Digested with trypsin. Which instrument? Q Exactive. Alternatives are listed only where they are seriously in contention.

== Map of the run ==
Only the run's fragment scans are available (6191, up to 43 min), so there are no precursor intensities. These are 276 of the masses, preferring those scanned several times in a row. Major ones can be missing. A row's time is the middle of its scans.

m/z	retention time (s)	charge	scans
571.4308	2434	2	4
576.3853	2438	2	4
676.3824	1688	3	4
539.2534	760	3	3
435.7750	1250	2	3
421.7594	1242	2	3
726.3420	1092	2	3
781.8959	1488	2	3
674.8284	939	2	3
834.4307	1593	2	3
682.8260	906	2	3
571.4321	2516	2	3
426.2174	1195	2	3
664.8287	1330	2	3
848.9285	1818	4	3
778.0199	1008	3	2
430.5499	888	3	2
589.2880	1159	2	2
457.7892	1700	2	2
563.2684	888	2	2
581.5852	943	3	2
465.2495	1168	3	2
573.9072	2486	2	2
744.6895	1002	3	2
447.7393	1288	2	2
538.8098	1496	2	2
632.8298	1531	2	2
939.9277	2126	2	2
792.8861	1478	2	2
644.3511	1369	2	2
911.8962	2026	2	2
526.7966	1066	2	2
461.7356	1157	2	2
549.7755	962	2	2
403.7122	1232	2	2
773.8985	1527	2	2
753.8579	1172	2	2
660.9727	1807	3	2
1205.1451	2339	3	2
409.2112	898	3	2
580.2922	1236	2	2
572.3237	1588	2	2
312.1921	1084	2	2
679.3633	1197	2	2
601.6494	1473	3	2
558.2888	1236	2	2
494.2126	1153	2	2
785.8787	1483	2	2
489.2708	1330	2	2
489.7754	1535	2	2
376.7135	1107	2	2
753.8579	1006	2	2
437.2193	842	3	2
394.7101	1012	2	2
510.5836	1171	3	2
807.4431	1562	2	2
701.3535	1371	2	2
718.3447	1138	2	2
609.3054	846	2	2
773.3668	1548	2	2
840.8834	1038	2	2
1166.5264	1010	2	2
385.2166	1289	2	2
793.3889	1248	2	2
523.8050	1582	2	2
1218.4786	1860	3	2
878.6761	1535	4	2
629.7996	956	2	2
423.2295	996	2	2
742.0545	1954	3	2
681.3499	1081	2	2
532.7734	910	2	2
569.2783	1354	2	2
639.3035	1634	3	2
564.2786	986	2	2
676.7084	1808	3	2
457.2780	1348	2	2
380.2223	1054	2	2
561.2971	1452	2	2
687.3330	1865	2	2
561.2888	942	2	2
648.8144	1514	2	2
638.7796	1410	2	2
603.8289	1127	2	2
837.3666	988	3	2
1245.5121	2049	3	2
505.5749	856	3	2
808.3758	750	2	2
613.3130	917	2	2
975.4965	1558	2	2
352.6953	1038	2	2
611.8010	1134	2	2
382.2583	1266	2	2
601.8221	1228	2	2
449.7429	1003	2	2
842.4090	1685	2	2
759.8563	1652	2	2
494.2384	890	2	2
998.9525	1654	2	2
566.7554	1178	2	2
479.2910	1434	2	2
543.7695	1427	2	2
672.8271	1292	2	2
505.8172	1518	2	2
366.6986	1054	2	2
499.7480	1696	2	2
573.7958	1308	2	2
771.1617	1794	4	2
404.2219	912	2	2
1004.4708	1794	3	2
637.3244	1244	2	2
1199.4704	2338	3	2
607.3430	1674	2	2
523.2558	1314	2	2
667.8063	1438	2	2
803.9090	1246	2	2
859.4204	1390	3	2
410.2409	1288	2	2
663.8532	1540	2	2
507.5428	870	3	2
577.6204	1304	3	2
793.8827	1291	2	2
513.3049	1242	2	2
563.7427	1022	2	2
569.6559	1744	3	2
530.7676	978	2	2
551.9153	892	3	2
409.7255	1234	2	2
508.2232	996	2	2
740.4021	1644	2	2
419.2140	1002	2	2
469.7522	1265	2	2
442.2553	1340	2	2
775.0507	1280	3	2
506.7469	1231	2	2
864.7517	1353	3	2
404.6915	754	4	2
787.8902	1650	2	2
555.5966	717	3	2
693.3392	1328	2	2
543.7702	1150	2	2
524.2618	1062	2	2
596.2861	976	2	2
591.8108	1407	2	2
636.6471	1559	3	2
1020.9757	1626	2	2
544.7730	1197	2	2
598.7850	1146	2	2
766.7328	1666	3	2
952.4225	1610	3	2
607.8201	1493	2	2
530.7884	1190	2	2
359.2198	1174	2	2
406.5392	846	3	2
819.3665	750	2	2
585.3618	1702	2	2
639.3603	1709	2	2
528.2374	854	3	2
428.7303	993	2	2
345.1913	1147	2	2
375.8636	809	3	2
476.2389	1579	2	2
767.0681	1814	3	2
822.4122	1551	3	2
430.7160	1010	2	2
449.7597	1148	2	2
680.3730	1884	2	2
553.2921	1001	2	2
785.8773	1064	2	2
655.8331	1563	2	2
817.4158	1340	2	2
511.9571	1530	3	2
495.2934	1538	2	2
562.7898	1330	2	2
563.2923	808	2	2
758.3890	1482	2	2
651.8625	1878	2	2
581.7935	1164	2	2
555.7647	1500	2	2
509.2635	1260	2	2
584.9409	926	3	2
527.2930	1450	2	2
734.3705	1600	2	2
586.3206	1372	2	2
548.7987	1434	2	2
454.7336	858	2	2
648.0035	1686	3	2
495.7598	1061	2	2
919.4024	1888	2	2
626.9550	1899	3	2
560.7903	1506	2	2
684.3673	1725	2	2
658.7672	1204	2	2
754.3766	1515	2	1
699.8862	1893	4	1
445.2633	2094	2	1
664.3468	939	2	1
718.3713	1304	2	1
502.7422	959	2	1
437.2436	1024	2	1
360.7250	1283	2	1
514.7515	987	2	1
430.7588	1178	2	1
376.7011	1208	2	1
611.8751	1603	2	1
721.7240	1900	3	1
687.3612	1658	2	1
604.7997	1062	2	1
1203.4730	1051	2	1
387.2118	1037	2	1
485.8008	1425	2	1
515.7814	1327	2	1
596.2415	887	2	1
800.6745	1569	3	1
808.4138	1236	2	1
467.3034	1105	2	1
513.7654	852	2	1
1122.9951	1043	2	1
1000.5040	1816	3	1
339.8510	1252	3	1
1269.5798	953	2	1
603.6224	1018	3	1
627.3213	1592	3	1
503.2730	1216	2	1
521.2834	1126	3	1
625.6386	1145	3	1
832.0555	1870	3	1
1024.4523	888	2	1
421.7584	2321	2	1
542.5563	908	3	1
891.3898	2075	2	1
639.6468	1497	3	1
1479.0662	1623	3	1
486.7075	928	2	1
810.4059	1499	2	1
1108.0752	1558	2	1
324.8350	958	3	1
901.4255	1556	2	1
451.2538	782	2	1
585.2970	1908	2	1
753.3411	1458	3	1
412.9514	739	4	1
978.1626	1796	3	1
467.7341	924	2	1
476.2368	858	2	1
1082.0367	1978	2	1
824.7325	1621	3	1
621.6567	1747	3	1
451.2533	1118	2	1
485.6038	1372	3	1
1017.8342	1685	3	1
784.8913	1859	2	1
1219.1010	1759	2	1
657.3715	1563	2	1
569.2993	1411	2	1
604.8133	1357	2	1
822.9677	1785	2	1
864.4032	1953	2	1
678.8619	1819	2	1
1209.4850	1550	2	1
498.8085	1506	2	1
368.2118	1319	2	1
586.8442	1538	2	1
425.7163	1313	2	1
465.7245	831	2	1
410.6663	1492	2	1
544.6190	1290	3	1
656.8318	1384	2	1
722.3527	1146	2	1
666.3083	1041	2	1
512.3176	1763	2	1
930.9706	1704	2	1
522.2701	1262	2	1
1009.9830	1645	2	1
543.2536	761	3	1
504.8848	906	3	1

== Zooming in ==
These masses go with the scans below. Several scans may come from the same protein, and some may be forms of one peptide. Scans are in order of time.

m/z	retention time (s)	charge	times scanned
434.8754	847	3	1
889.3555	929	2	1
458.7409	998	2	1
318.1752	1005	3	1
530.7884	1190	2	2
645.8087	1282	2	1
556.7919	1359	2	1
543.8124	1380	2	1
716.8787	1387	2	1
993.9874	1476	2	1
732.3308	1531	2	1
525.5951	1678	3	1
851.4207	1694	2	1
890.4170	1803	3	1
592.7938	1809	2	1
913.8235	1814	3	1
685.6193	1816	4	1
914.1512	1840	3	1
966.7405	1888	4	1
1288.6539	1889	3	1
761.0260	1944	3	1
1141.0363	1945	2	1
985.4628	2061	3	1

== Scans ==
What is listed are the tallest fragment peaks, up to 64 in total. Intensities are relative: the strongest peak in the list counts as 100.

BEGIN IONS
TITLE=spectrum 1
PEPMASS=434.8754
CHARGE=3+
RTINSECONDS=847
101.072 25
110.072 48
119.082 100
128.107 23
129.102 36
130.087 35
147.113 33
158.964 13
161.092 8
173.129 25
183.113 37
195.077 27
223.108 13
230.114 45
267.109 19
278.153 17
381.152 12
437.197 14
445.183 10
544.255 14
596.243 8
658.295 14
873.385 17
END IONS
Leading candidate: TQVTSQNHEMK
Confidence: confident
Fragment ions:
- 101.072: imm(Q)
- 110.072: imm(H)
- 129.102: y1-H2O
- 130.087: y1-NH3
- 147.113: y1
- 230.114: b2
- 278.153: y2
- 381.152: internal NHE
- 437.197: y7^2
- 544.255: y4
- 658.295: y5
- 873.385: y7

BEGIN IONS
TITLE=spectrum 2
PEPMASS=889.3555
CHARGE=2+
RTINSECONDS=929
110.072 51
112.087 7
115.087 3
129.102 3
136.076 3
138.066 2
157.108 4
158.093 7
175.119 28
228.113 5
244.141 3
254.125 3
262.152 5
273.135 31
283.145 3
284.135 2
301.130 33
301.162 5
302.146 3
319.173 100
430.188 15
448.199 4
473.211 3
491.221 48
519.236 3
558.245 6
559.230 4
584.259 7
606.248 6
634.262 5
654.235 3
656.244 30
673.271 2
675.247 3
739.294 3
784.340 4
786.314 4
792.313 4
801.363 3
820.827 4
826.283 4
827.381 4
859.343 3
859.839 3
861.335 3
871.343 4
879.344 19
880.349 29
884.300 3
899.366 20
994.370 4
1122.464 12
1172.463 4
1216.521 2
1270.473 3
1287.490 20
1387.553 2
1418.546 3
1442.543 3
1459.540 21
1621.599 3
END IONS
Leading candidate: HYFADKDSGEDGDGSR, carrying a sodium ion in place of a proton (+21.982 Da) at an undetermined site
Confidence: fairly confident
Fragment ions:
- 110.072: imm(H)
- 112.087: imm(R-NH3)
- 136.076: imm(Y)
- 157.108: y1-H2O
- 158.093: y1-NH3
- 175.119: y1
- 244.141: y2-H2O
- 262.152: y2
- 273.135: a2
- 301.130: b2
- 301.162: y3-H2O
- 302.146: y3-NH3
- 319.173: y3
- 430.188: b3-H2O
- 448.199: b3
- 473.211: y5-H2O
- 491.221: y5
- 519.236: b4
- 606.248: y6
- 656.244: b5
- 739.294: y14^2
- 784.340: b6
- 792.313: y8
- 820.827: y15^2
- 861.335: y9-H2O
- 879.344: y9
- 880.349: precursor-H2O^2
- 899.366: b7
- 994.370: y10
- 1122.464: y11
- 1172.463: b10
- 1270.473: b11-NH3
- 1287.490: b11
- 1459.540: b13

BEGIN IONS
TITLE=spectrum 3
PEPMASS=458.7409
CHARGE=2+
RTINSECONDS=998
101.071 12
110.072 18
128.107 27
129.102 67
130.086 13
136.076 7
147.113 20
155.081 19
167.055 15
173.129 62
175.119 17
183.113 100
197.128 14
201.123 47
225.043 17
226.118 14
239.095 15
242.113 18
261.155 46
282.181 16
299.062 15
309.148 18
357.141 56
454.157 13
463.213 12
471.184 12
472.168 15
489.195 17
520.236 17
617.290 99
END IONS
Leading candidate: VTVPGSDNK
Confidence: confident
Fragment ions:
- 129.102: y1-H2O
- 130.086: y1-NH3
- 147.113: y1
- 155.081: internal PG
- 173.129: a2
- 183.113: b2-H2O
- 197.128: internal VP
- 201.123: b2
- 242.113: internal PGS
- 261.155: y2
- 282.181: b3-H2O
- 309.148: y6^2
- 357.141: internal PGSD
- 463.213: y4
- 471.184: internal PGSDN
- 520.236: y5
- 617.290: y6

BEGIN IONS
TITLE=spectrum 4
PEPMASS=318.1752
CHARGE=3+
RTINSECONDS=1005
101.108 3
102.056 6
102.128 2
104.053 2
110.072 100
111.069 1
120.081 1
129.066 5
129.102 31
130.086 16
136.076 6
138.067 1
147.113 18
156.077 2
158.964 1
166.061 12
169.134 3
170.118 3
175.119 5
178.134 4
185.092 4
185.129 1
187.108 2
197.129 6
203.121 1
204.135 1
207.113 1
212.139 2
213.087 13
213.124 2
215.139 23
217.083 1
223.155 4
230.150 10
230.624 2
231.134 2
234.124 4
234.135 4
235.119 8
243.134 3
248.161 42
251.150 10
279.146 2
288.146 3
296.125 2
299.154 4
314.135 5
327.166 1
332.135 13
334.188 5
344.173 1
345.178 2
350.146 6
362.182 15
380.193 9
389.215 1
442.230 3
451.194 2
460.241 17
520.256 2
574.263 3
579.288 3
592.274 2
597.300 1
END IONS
Leading candidate: LEIHPDTK
Confidence: confident
Fragment ions:
- 101.108: imm(K)
- 102.056: imm(E)
- 110.072: imm(H)
- 129.102: y1-H2O
- 130.086: y1-NH3
- 147.113: y1
- 185.092: internal PD-CO
- 213.087: internal PD
- 215.139: a2
- 217.083: internal DT
- 223.155: internal IH-CO
- 230.150: y2-H2O
- 230.624: y4^2
- 231.134: y2-NH3
- 235.119: internal HP
- 243.134: b2
- 248.161: y2
- 251.150: internal IH
- 296.125: internal PDT-H2O
- 299.154: y5^2
- 314.135: internal PDT
- 344.173: b6-H2O^2
- 345.178: y3-H2O
- 350.146: internal HPD
- 362.182: internal EIH-H2O
- 380.193: internal EIH
- 442.230: y4-H2O
- 451.194: internal HPDT
- 460.241: y4
- 579.288: y5-H2O
- 597.300: y5

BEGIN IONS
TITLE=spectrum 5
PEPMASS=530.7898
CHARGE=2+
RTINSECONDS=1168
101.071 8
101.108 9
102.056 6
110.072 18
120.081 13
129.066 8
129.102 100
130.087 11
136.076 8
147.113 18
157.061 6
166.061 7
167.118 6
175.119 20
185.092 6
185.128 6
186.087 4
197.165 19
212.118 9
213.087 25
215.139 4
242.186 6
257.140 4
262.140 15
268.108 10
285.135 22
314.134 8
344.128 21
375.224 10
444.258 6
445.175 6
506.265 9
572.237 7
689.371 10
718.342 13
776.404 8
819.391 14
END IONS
Leading candidate: KITPDMLDK
Confidence: confident
Fragment ions:
- 101.108: a1
- 129.102: y1-H2O
- 130.087: y1-NH3
- 147.113: y1
- 242.186: b2
- 262.140: y2
- 314.134: internal TPD
- 344.128: internal PDM
- 375.224: y3
- 445.175: internal TPDM
- 506.265: y4
- 572.237: internal PDMLD
- 718.342: y6
- 819.391: y7

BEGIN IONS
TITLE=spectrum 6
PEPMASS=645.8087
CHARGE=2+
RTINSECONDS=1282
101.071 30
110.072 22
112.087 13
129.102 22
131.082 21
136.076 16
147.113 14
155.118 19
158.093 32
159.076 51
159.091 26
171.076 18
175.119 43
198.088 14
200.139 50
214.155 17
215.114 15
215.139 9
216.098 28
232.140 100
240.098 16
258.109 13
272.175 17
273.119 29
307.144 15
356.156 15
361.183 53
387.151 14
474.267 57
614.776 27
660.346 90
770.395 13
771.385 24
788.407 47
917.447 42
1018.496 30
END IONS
Leading candidate: TGNTEQWIEGR
Confidence: confident
Fragment ions:
- 101.071: imm(Q)
- 112.087: imm(R-NH3)
- 131.082: a2
- 158.093: y1-NH3
- 159.076: b2
- 159.091: imm(W)
- 175.119: y1
- 198.088: internal NT-H2O
- 215.114: y2-NH3
- 216.098: internal NT
- 232.140: y2
- 240.098: internal EQ-H2O
- 258.109: internal EQ
- 273.119: b3
- 356.156: b4-H2O
- 361.183: y3
- 474.267: y4
- 660.346: y5
- 770.395: y6-H2O
- 771.385: y6-NH3
- 788.407: y6
- 917.447: y7
- 1018.496: y8

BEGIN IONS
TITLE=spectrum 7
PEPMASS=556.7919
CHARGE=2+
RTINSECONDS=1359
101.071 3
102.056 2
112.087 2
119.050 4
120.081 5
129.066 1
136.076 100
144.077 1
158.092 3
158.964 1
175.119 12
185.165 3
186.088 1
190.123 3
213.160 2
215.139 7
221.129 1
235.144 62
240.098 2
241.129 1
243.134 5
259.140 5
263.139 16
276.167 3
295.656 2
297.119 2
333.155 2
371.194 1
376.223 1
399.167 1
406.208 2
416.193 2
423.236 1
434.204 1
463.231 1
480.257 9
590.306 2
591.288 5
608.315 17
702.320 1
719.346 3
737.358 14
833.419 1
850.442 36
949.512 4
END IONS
Leading candidate: YVLEQGFTR
Confidence: confident
Fragment ions:
- 101.071: imm(Q)
- 102.056: imm(E)
- 112.087: imm(R-NH3)
- 120.081: imm(F)
- 136.076: imm(Y)
- 158.092: y1-NH3
- 175.119: y1
- 185.165: internal VL-CO
- 186.088: internal QG
- 213.160: internal VL
- 215.139: internal LE-CO
- 235.144: a2
- 243.134: internal LE
- 259.140: y2-NH3
- 263.139: b2
- 276.167: y2
- 295.656: y5-H2O^2
- 333.155: internal QGF
- 371.194: internal LEQ
- 376.223: b3
- 406.208: y3-NH3
- 423.236: y3
- 434.204: internal QGFT
- 463.231: y4-NH3
- 480.257: y4
- 590.306: y5-H2O
- 591.288: y5-NH3
- 608.315: y5
- 719.346: y6-H2O
- 737.358: y6
- 833.419: y7-NH3
- 850.442: y7
- 949.512: y8

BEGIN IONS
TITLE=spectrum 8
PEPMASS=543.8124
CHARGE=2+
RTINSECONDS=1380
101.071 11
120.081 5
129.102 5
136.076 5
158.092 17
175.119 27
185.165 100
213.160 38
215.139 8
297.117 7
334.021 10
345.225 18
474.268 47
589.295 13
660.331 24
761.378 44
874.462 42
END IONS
Leading candidate: LVITADEGLR
Confidence: confident
Fragment ions:
- 158.092: y1-NH3
- 175.119: y1
- 185.165: a2
- 213.160: b2
- 215.139: internal IT
- 345.225: y3
- 474.268: y4
- 589.295: y5
- 660.331: y6
- 761.378: y7
- 874.462: y8

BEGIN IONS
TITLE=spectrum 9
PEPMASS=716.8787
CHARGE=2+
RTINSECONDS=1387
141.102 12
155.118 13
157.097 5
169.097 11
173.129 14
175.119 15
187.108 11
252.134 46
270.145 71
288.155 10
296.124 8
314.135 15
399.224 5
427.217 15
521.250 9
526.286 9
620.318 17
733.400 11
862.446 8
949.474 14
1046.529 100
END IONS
Leading candidate: VSTVPSEIVMQSR
Confidence: confident
Fragment ions:
- 169.097: b2-H2O
- 175.119: y1
- 187.108: b2
- 270.145: b3-H2O
- 288.155: b3
- 296.124: internal PSE-H2O
- 314.135: internal PSE
- 427.217: internal PSEI
- 521.250: y4
- 526.286: internal PSEIV
- 620.318: y5
- 733.400: y6
- 862.446: y7
- 949.474: y8
- 1046.529: y9

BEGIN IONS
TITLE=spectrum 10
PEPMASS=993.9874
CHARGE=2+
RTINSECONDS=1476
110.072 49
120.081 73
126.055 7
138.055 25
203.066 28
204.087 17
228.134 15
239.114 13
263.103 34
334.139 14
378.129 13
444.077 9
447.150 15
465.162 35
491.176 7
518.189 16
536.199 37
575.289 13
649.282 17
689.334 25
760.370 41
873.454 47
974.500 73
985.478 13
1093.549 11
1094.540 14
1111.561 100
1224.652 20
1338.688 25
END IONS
Leading candidate: SDFDALNIHTLANGGTQGR
Confidence: confident
Fragment ions:
- 110.072: imm(H)
- 120.081: imm(F)
- 203.066: b2
- 228.134: internal LN
- 239.114: internal HT
- 263.103: internal DF
- 334.139: internal FDA
- 378.129: internal DFD
- 447.150: b4-H2O
- 465.162: b4
- 518.189: b5-H2O
- 536.199: b5
- 575.289: y6
- 649.282: b6
- 689.334: y7
- 760.370: y8
- 873.454: y9
- 974.500: y10
- 985.478: precursor-NH3^2
- 1093.549: y11-H2O
- 1094.540: y11-NH3
- 1111.561: y11
- 1224.652: y12
- 1338.688: y13

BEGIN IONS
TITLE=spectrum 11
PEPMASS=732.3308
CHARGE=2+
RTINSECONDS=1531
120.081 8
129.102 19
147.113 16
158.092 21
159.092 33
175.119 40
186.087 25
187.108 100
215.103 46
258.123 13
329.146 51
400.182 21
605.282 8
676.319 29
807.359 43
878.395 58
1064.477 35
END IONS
Leading candidate: DVNAWAMANGC[Carbamidomethyl]VR
Confidence: confident
Fragment ions:
- 158.092: y1-NH3
- 159.092: imm(W)
- 175.119: y1
- 186.087: internal NA
- 187.108: a2
- 215.103: b2
- 258.123: internal AW
- 329.146: b3
- 400.182: b4
- 605.282: y5
- 676.319: y6
- 807.359: y7
- 878.395: y8
- 1064.477: y9

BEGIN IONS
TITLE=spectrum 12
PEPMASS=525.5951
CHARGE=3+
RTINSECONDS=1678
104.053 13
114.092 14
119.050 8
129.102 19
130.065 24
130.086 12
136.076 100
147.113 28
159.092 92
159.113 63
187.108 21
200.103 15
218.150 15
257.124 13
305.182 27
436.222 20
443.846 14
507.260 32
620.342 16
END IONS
Leading candidate: SVAQGYYWLAMSAK
Confidence: confident
Fragment ions:
- 104.053: imm(M)
- 129.102: y1-H2O
- 130.086: y1-NH3
- 136.076: imm(Y)
- 147.113: y1
- 159.092: imm(W)
- 159.113: a2
- 187.108: b2
- 200.103: internal AQ
- 218.150: y2
- 257.124: internal AQG
- 305.182: y3
- 436.222: y4
- 507.260: y5
- 620.342: y6

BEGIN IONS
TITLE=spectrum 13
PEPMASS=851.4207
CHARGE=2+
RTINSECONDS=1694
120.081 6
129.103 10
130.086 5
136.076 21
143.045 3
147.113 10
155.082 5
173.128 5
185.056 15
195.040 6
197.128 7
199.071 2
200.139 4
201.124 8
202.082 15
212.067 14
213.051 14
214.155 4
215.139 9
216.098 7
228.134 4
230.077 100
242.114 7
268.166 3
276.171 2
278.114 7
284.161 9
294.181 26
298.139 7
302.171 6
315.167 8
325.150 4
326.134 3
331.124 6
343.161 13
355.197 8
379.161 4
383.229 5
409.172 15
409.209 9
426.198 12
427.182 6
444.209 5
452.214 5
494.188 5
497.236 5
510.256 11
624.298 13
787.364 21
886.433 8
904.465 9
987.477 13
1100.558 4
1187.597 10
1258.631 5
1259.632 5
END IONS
Leading candidate: DNLTASLTVYNTDFK
Confidence: confident
Fragment ions:
- 120.081: imm(F)
- 129.103: y1-H2O
- 130.086: y1-NH3
- 136.076: imm(Y)
- 147.113: y1
- 173.128: internal SL-CO
- 197.128: internal LT-H2O
- 200.139: internal NL-CO
- 201.124: internal SL
- 202.082: a2
- 212.067: b2-H2O
- 213.051: b2-NH3
- 215.139: internal LT
- 216.098: internal NT
- 228.134: internal NL
- 230.077: b2
- 276.171: y2-H2O
- 278.114: internal YN
- 284.161: internal SLT-H2O
- 294.181: y2
- 302.171: internal SLT
- 315.167: a3
- 325.150: b3-H2O
- 326.134: b3-NH3
- 331.124: internal NTD
- 343.161: b3
- 379.161: internal YNT
- 409.209: y3
- 426.198: b4-H2O
- 427.182: b4-NH3
- 444.209: b4
- 494.188: internal YNTD
- 497.236: b5-H2O
- 510.256: y4
- 624.298: y5
- 787.364: y6
- 886.433: y7
- 987.477: y8
- 1100.558: y9
- 1187.597: y10
- 1258.631: y11
- 1259.632: y11 M+1

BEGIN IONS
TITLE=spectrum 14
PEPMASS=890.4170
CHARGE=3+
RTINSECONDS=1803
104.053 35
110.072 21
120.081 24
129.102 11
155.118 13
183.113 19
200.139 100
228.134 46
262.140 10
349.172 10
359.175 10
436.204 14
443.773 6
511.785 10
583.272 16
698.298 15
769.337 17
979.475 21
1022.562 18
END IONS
Leading candidate: NLMQSEIYHFAQNNPLADFSSDK
Confidence: fairly confident
Fragment ions:
- 104.053: imm(M)
- 110.072: imm(H)
- 120.081: imm(F)
- 129.102: y1-H2O
- 200.139: a2
- 228.134: b2
- 262.140: y2
- 349.172: y3
- 359.175: b3
- 436.204: y4
- 583.272: y5
- 698.298: y6
- 769.337: y7

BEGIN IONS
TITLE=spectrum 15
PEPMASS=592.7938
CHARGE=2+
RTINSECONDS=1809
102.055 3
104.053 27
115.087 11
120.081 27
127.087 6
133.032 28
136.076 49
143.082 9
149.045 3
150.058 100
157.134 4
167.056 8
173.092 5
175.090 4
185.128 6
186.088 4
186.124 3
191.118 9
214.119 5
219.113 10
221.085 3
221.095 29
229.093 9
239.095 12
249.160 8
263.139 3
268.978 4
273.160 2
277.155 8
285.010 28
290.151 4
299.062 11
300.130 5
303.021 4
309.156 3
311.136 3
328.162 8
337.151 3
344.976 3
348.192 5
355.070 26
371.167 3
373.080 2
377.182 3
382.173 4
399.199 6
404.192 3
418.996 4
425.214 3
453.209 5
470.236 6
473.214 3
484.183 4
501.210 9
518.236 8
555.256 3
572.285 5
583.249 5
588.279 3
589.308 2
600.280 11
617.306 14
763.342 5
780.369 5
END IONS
Leading candidate: FAANNVYLAAM
Confidence: confident
Fragment ions:
- 104.053: imm(M)
- 115.087: internal AA-CO
- 120.081: imm(F)
- 136.076: imm(Y)
- 143.082: internal AA
- 150.058: y1
- 157.134: internal LA-CO
- 185.128: internal LA
- 186.088: internal AN
- 186.124: internal NV-CO
- 191.118: a2
- 214.119: internal NV
- 219.113: b2
- 221.095: y2
- 229.093: internal NN
- 249.160: internal YL-CO
- 263.139: internal VY
- 277.155: internal YL
- 290.151: b3
- 300.130: internal ANN
- 328.162: internal NNV
- 348.192: internal YLA
- 371.167: internal AANN
- 377.182: internal NVY
- 399.199: internal ANNV
- 404.192: b4
- 501.210: b5-NH3
- 518.236: b5
- 589.308: a6
- 600.280: b6-NH3
- 617.306: b6
- 763.342: b7-NH3
- 780.369: b7

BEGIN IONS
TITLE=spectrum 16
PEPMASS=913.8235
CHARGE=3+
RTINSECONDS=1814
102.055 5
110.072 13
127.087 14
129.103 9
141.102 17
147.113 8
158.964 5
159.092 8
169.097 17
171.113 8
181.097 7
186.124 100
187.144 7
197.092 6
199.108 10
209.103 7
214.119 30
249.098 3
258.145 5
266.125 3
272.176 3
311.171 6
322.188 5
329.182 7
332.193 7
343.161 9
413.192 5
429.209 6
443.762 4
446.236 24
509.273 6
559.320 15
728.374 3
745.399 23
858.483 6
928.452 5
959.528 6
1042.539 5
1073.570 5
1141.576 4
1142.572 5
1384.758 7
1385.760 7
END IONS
Leading candidate: NVETTLFQHAITPTLNTLWINGQK
Confidence: confident
Fragment ions:
- 102.055: imm(E)
- 110.072: imm(H)
- 129.103: y1-H2O
- 147.113: y1
- 159.092: imm(W)
- 171.113: internal TP-CO
- 181.097: internal TP-H2O
- 186.124: a2
- 197.092: b2-NH3
- 199.108: internal TP
- 209.103: internal HA
- 214.119: b2
- 258.145: y2-NH3
- 266.125: internal QH
- 311.171: internal TLN-H2O
- 322.188: internal HAI
- 329.182: internal TLN
- 332.193: y3
- 343.161: b3
- 413.192: internal FQH
- 429.209: y4-NH3
- 446.236: y4
- 559.320: y5
- 728.374: y6-NH3
- 745.399: y6
- 858.483: y7
- 959.528: y8
- 1073.570: y9
- 1384.758: y12
- 1385.760: y12 M+1

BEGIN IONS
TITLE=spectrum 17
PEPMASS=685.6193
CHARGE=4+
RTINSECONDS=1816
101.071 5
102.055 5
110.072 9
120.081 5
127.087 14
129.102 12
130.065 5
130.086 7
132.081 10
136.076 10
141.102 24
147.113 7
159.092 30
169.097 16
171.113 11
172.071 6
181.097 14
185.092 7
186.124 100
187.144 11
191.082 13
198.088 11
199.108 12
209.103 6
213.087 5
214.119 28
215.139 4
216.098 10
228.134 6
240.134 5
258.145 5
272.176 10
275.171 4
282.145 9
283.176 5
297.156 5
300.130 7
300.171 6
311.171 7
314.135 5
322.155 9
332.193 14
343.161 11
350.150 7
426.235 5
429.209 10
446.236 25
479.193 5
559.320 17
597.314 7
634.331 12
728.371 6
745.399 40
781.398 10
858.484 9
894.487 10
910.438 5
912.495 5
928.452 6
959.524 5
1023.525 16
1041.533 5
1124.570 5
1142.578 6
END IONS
Same neutral mass as scan 16, at another charge and at about the same time. Shared peaks include scan 16's b3, y1, y3, y4, y5, y6, y7 and y8.
Leading candidate: NVETTLFQHAITPTLNTLWINGQK
Confidence: fairly confident
Fragment ions:
- 101.071: imm(Q)
- 102.055: imm(E)
- 110.072: imm(H)
- 120.081: imm(F)
- 129.102: y1-H2O
- 130.086: y1-NH3
- 147.113: y1
- 159.092: imm(W)
- 171.113: internal TP-CO
- 172.071: internal NG
- 181.097: internal TP-H2O
- 186.124: a2
- 187.144: internal TL-CO
- 198.088: internal NT-H2O
- 199.108: internal TP
- 209.103: internal HA
- 214.119: b2
- 215.139: internal TL
- 216.098: internal NT
- 228.134: internal LN
- 258.145: y2-NH3
- 272.176: internal LW-CO
- 275.171: y2
- 300.130: internal NGQ
- 300.171: internal LW
- 332.193: y3
- 343.161: b3
- 426.235: internal PTLN
- 429.209: y4-NH3
- 446.236: y4
- 559.320: y5
- 728.371: y6-NH3
- 745.399: y6
- 858.484: y7
- 959.524: y8

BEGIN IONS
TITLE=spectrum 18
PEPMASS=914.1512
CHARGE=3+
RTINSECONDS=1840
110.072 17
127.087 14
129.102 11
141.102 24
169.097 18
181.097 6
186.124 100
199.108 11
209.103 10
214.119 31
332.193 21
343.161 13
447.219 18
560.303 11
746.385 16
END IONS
Against scan 16, this peptide measures about 0.98 Da heavier. Shared peaks include that scan's b2, b3 and y3. Moved by the same mass: scan 16's y4 to 447.219, y5 to 560.303, y6 to 746.385.
Leading candidate: NVETTLFQHAITPTLNTLWIN[Deamidated]GQK
Confidence: fairly confident
Fragment ions:
- 110.072: imm(H)
- 129.102: y1-H2O
- 181.097: internal TP-H2O
- 186.124: a2
- 199.108: internal TP
- 209.103: internal HA
- 214.119: b2
- 332.193: y3
- 343.161: b3
- 447.219: y4
- 560.303: y5
- 746.385: y6

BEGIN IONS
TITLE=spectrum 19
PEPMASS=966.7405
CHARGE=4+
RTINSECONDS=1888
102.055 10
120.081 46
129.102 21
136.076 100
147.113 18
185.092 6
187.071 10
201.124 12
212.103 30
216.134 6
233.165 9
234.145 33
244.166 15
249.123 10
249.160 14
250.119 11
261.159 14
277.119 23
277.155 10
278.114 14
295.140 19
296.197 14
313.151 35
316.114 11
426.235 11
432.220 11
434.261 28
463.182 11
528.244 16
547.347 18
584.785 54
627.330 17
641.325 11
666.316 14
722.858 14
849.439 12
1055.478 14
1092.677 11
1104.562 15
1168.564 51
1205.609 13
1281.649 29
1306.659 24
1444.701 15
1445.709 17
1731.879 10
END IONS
Leading candidate: LPTLSHEAFGDIYLFEGELPNTLTTSNNNQLSLSK
Confidence: fairly confident
Fragment ions:
- 102.055: imm(E)
- 120.081: imm(F)
- 129.102: y1-H2O
- 136.076: imm(Y)
- 147.113: y1
- 187.071: internal EG
- 201.124: internal LS
- 212.103: internal PN
- 216.134: y2-H2O
- 233.165: internal LF-CO
- 234.145: y2
- 249.123: internal FE-CO
- 249.160: internal IY-CO
- 261.159: internal LF
- 277.119: internal FE
- 277.155: internal IY
- 295.140: internal PNT-H2O
- 313.151: internal PNT
- 316.114: internal EGE
- 426.235: internal LPNT
- 434.261: y4
- 463.182: internal FEGE
- 547.347: y5
- 584.785: b11^2
- 641.325: b12^2
- 722.858: b13^2
- 849.439: b8
- 1104.562: y10
- 1168.564: b11
- 1205.609: y11
- 1281.649: b12
- 1306.659: y12
- 1444.701: b13
- 1445.709: b13 M+1
- 1731.879: y16

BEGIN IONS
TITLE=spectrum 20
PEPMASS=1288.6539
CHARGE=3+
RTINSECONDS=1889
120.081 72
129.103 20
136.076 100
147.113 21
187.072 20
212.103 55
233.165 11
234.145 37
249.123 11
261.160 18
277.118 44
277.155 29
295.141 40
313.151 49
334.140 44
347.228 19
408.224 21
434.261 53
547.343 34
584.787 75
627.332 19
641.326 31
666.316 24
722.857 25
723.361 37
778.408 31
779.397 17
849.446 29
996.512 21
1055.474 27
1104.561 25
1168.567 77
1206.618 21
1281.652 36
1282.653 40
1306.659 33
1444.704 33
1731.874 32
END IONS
Same neutral mass as scan 19, in a different charge state and at about the same time. Shared peaks include that scan's b13^2, y1, y2, y4, y5, y10, y12 and y16.
Leading candidate: LPTLSHEAFGDIYLFEGELPNTLTTSNNNQLSLSK
Confidence: fairly confident
Fragment ions:
- 120.081: imm(F)
- 129.103: y1-H2O
- 136.076: imm(Y)
- 147.113: y1
- 187.072: internal EG
- 212.103: internal PN
- 233.165: internal LF-CO
- 234.145: y2
- 249.123: internal FE-CO
- 261.160: internal LF
- 277.118: internal FE
- 277.155: internal IY
- 295.141: internal PNT-H2O
- 313.151: internal PNT
- 334.140: internal FEG
- 347.228: y3
- 434.261: y4
- 547.343: y5
- 584.787: b11^2
- 641.326: b12^2
- 722.857: b13^2
- 723.361: b13^2 M+1
- 778.408: b7
- 779.397: b14^2
- 849.446: b8
- 996.512: b9
- 1104.561: y10
- 1168.567: b11
- 1281.652: b12
- 1282.653: precursor-H2O^3
- 1306.659: y12
- 1444.704: b13
- 1731.874: y16

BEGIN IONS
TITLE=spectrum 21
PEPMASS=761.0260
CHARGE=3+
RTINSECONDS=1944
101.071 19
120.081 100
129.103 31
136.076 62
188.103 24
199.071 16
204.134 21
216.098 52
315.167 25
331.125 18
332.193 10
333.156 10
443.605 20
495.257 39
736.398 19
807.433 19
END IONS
Leading candidate: NTDMFGYVDGLNFALQYQGK
Confidence: fairly confident
Fragment ions:
- 101.071: imm(Q)
- 120.081: imm(F)
- 129.103: y1-H2O
- 136.076: imm(Y)
- 188.103: a2
- 199.071: b2-NH3
- 204.134: y2
- 216.098: b2
- 315.167: y3-NH3
- 331.125: b3
- 332.193: y3
- 333.156: internal NFA
- 495.257: y4
- 736.398: y6
- 807.433: y7

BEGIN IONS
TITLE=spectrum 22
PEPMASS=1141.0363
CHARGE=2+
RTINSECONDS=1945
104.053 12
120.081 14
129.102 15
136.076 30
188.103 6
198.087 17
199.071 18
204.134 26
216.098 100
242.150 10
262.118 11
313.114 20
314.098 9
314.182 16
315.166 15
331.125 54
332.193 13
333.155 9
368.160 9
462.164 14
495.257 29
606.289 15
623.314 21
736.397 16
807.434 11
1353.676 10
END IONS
Same neutral mass as scan 21, at another charge and at about the same time. Recurring here: that scan's b2, b3, y2, y3, y4, y6 and y7.
Leading candidate: NTDMFGYVDGLNFALQYQGK
Confidence: confident
Fragment ions:
- 104.053: imm(M)
- 120.081: imm(F)
- 129.102: y1-H2O
- 136.076: imm(Y)
- 188.103: a2
- 198.087: b2-H2O
- 199.071: b2-NH3
- 204.134: y2
- 216.098: b2
- 242.150: internal LQ
- 262.118: internal NF
- 313.114: b3-H2O
- 314.098: b3-NH3
- 314.182: y3-H2O
- 315.166: y3-NH3
- 331.125: b3
- 332.193: y3
- 333.155: internal NFA
- 368.160: internal FGY
- 462.164: b4
- 495.257: y4
- 606.289: y5-NH3
- 623.314: y5
- 736.397: y6
- 807.434: y7
- 1353.676: y12

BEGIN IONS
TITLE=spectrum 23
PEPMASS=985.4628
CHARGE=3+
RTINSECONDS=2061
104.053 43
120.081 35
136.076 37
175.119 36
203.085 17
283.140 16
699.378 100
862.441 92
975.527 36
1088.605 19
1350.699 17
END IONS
Leading candidate: GFSGTSSLEGQYGMMAFDLIYPANLER
Confidence: tentative
Fragment ions:
- 104.053: imm(M)
- 120.081: imm(F)
- 136.076: imm(Y)
- 175.119: y1
- 203.085: internal MA
- 283.140: internal PAN
- 699.378: y6
- 862.441: y7
- 975.527: y8
- 1088.605: y9
- 1350.699: y11

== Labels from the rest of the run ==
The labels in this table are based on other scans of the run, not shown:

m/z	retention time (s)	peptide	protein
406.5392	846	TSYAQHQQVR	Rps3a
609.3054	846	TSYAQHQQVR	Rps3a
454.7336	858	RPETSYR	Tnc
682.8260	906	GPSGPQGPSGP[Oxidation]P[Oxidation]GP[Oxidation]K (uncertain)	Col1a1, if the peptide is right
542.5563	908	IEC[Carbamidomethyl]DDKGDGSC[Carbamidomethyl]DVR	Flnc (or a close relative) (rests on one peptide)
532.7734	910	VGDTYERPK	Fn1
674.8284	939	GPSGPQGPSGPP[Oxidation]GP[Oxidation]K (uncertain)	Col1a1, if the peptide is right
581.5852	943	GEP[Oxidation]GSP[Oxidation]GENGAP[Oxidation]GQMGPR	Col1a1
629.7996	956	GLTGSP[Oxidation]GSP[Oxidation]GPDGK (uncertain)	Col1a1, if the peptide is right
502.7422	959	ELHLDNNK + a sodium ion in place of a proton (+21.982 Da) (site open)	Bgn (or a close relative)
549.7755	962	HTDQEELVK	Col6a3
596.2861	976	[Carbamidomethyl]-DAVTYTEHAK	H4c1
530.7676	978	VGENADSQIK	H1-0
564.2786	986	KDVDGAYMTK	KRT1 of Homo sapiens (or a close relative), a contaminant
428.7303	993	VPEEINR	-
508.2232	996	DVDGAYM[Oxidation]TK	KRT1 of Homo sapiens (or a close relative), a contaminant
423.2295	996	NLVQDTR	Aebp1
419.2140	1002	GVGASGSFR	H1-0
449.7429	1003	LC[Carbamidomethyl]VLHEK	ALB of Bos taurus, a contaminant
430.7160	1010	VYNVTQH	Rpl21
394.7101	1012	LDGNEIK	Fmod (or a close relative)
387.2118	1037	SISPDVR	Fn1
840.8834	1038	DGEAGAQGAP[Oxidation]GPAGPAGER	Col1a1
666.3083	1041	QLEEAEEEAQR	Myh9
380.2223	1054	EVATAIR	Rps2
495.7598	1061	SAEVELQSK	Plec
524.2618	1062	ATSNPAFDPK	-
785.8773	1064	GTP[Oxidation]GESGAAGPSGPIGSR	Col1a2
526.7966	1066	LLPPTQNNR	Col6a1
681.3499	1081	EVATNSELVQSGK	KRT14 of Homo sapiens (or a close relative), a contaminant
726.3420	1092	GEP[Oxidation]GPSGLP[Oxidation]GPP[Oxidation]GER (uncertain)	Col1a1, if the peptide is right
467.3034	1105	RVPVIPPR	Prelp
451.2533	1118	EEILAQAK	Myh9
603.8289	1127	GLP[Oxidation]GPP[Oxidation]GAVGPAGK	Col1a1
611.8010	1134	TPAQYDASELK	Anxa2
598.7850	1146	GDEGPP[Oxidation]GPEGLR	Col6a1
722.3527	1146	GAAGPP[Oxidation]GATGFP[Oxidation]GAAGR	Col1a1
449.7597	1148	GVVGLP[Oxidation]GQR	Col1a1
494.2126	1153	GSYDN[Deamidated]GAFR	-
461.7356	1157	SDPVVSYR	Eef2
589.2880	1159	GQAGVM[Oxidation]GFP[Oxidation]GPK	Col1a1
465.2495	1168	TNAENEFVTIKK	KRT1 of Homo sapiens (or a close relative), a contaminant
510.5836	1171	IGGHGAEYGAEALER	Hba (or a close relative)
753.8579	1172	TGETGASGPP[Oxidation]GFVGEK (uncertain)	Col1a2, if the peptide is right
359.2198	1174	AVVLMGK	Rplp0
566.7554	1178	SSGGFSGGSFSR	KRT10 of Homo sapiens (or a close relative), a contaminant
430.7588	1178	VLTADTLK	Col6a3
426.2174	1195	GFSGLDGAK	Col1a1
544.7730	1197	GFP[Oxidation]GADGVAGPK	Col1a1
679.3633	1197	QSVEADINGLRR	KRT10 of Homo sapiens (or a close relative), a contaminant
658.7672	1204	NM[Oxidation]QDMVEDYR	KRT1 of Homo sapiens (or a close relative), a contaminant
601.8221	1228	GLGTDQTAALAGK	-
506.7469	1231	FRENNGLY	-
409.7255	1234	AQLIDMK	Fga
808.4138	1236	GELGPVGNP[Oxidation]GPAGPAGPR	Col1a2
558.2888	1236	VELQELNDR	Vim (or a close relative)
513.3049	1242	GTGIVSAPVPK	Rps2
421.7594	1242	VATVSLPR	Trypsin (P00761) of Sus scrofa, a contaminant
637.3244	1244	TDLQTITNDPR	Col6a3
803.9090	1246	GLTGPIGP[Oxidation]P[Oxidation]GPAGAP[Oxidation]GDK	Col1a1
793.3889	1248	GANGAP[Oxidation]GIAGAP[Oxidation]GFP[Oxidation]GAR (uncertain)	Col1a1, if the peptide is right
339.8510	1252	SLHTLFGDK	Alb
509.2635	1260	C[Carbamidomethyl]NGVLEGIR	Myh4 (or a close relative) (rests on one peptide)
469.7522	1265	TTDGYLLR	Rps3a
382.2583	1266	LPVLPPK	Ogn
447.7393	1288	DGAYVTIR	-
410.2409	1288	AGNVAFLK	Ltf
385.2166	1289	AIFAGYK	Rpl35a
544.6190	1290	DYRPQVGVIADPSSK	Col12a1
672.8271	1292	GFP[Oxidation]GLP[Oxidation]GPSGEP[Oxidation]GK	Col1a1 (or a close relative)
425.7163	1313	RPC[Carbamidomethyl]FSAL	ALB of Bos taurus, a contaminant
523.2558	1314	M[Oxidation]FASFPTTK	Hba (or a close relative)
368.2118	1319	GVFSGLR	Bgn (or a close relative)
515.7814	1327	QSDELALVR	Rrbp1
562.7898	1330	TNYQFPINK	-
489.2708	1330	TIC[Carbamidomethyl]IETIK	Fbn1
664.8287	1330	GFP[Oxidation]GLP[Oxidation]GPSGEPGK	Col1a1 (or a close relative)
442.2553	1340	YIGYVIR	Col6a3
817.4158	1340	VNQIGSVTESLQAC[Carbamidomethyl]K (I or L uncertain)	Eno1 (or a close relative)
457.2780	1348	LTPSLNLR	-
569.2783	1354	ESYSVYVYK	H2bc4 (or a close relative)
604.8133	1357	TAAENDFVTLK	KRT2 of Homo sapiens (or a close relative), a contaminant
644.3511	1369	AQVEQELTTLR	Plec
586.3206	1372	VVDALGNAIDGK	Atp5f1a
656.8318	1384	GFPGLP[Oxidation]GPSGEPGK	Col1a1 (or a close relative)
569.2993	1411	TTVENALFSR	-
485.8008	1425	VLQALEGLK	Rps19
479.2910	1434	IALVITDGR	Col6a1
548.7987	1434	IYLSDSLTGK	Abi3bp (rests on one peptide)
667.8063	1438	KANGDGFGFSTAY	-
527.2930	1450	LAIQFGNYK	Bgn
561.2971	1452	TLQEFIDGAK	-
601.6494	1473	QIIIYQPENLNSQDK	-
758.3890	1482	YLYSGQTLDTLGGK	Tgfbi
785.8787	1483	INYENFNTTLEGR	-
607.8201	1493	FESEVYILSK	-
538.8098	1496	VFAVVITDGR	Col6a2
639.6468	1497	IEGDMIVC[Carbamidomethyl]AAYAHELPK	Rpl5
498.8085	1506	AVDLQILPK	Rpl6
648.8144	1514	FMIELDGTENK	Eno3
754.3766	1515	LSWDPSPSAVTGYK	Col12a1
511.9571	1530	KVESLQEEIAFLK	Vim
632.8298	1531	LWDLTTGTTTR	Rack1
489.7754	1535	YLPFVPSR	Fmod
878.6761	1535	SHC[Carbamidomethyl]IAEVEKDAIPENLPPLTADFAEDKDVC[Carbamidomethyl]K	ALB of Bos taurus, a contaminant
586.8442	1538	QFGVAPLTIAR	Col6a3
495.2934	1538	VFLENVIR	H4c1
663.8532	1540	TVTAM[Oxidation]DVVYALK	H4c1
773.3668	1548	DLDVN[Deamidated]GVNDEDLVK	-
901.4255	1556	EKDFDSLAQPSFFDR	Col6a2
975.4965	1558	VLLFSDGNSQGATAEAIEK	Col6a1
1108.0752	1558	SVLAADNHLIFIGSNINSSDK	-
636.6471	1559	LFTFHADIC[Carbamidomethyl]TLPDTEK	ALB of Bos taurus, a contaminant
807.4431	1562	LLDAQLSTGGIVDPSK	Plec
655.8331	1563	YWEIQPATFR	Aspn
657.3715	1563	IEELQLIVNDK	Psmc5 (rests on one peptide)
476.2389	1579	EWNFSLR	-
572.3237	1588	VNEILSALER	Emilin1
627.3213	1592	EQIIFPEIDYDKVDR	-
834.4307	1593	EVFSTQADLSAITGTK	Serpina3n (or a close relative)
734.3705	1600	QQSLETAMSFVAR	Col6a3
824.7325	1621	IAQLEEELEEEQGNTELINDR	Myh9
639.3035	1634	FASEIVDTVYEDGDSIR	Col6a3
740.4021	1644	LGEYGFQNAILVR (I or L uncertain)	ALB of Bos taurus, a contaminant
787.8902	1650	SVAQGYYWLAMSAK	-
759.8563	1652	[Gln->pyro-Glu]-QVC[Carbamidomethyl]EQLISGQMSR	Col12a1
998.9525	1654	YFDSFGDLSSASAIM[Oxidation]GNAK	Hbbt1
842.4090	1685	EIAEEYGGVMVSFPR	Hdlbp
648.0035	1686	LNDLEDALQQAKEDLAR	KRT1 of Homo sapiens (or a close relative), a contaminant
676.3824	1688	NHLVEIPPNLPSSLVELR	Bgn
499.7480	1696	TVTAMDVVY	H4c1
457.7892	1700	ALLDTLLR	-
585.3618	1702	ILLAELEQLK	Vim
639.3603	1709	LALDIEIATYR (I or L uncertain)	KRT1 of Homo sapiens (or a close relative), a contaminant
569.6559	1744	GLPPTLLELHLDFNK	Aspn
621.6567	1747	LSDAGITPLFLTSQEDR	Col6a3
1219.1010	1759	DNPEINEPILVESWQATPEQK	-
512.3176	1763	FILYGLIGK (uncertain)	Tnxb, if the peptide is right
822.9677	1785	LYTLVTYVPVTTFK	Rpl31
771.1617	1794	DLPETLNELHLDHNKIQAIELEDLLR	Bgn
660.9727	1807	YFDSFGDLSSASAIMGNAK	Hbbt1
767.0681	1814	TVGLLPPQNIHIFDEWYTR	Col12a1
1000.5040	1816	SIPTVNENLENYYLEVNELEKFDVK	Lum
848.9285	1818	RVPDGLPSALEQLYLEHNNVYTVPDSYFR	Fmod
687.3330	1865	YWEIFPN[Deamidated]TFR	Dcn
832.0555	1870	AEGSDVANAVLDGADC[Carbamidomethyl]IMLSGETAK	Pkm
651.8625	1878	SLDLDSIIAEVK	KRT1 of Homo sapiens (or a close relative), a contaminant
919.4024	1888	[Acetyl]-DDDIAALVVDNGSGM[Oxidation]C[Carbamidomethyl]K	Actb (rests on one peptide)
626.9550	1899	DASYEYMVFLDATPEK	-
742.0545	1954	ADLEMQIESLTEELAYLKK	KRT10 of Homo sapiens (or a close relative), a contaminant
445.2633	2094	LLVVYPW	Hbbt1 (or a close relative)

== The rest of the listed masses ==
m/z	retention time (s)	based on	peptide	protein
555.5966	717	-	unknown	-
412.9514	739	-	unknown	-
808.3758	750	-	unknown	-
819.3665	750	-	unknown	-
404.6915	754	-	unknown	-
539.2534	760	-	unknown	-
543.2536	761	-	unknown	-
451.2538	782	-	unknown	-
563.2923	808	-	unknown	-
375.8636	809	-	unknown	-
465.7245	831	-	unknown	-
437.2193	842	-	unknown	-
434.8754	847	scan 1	TQVTSQNHEMK	-
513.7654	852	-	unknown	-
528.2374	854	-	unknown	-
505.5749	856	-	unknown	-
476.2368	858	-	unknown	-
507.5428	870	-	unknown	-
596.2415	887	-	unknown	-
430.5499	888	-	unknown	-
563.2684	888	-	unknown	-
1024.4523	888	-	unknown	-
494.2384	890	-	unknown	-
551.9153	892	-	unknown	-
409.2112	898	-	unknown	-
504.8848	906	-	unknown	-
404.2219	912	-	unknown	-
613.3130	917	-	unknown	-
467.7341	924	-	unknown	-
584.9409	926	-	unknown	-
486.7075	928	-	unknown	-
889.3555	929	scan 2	HYFADKDSGEDGDGSR and a sodium ion in place of a proton (+21.982 Da), position not fixed by the fragments	-
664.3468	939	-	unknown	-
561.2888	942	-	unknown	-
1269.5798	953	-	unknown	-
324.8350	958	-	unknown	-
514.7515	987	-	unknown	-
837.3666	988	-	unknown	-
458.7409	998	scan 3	VTVPGSDNK	-
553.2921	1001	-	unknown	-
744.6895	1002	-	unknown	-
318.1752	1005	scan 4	LEIHPDTK	-
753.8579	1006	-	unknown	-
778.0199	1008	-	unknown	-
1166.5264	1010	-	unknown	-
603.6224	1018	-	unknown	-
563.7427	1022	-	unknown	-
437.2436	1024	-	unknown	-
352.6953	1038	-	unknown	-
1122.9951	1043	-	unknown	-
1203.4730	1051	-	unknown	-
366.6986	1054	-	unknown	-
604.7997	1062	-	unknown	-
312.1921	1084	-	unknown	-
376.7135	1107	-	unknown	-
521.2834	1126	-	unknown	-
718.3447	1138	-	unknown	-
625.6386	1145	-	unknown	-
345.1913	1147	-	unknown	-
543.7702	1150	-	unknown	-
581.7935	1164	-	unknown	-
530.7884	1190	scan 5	KITPDMLDK	-
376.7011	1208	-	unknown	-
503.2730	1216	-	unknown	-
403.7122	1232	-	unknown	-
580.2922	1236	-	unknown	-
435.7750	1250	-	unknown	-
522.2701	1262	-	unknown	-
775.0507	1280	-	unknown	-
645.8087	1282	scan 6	TGNTEQWIEGR	-
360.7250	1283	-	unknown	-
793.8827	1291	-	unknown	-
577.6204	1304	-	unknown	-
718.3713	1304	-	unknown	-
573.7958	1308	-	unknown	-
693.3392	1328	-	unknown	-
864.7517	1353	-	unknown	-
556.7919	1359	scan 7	YVLEQGFTR	-
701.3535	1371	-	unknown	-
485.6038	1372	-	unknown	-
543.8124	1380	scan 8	LVITADEGLR	-
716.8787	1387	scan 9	VSTVPSEIVMQSR	-
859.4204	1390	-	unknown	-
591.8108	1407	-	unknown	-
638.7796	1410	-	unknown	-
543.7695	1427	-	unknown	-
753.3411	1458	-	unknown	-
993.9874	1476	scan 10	SDFDALNIHTLANGGTQGR	-
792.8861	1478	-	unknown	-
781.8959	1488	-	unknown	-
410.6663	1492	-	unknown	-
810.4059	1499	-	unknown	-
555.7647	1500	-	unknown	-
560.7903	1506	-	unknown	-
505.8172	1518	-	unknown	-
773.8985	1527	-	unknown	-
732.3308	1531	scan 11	DVNAWAMANGC[Carbamidomethyl]VR	-
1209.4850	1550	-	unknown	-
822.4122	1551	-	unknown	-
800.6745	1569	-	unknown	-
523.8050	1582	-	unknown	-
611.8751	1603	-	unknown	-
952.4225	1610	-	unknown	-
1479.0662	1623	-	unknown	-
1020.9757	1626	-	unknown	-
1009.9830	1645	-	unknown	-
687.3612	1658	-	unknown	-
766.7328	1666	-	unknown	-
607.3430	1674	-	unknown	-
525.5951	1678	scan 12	SVAQGYYWLAMSAK	-
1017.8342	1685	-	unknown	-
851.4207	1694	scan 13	DNLTASLTVYNTDFK	-
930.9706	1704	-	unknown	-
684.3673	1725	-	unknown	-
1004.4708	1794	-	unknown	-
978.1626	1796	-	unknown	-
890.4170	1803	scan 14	NLMQSEIYHFAQNNPLADFSSDK	-
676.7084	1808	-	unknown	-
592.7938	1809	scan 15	FAANNVYLAAM	-
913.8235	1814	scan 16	NVETTLFQHAITPTLNTLWINGQK	-
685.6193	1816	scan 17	NVETTLFQHAITPTLNTLWINGQK	-
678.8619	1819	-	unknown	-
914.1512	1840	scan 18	NVETTLFQHAITPTLNTLWIN[Deamidated]GQK	-
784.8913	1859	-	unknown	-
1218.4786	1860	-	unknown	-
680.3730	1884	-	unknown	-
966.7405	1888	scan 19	LPTLSHEAFGDIYLFEGELPNTLTTSNNNQLSLSK	-
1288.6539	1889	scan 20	LPTLSHEAFGDIYLFEGELPNTLTTSNNNQLSLSK	-
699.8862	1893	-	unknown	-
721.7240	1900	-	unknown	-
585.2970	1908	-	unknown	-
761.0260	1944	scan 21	NTDMFGYVDGLNFALQYQGK	-
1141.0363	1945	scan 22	NTDMFGYVDGLNFALQYQGK	-
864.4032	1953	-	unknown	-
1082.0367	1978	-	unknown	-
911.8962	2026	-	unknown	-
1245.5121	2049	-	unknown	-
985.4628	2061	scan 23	GFSGTSSLEGQYGMMAFDLIYPANLER (uncertain)	-
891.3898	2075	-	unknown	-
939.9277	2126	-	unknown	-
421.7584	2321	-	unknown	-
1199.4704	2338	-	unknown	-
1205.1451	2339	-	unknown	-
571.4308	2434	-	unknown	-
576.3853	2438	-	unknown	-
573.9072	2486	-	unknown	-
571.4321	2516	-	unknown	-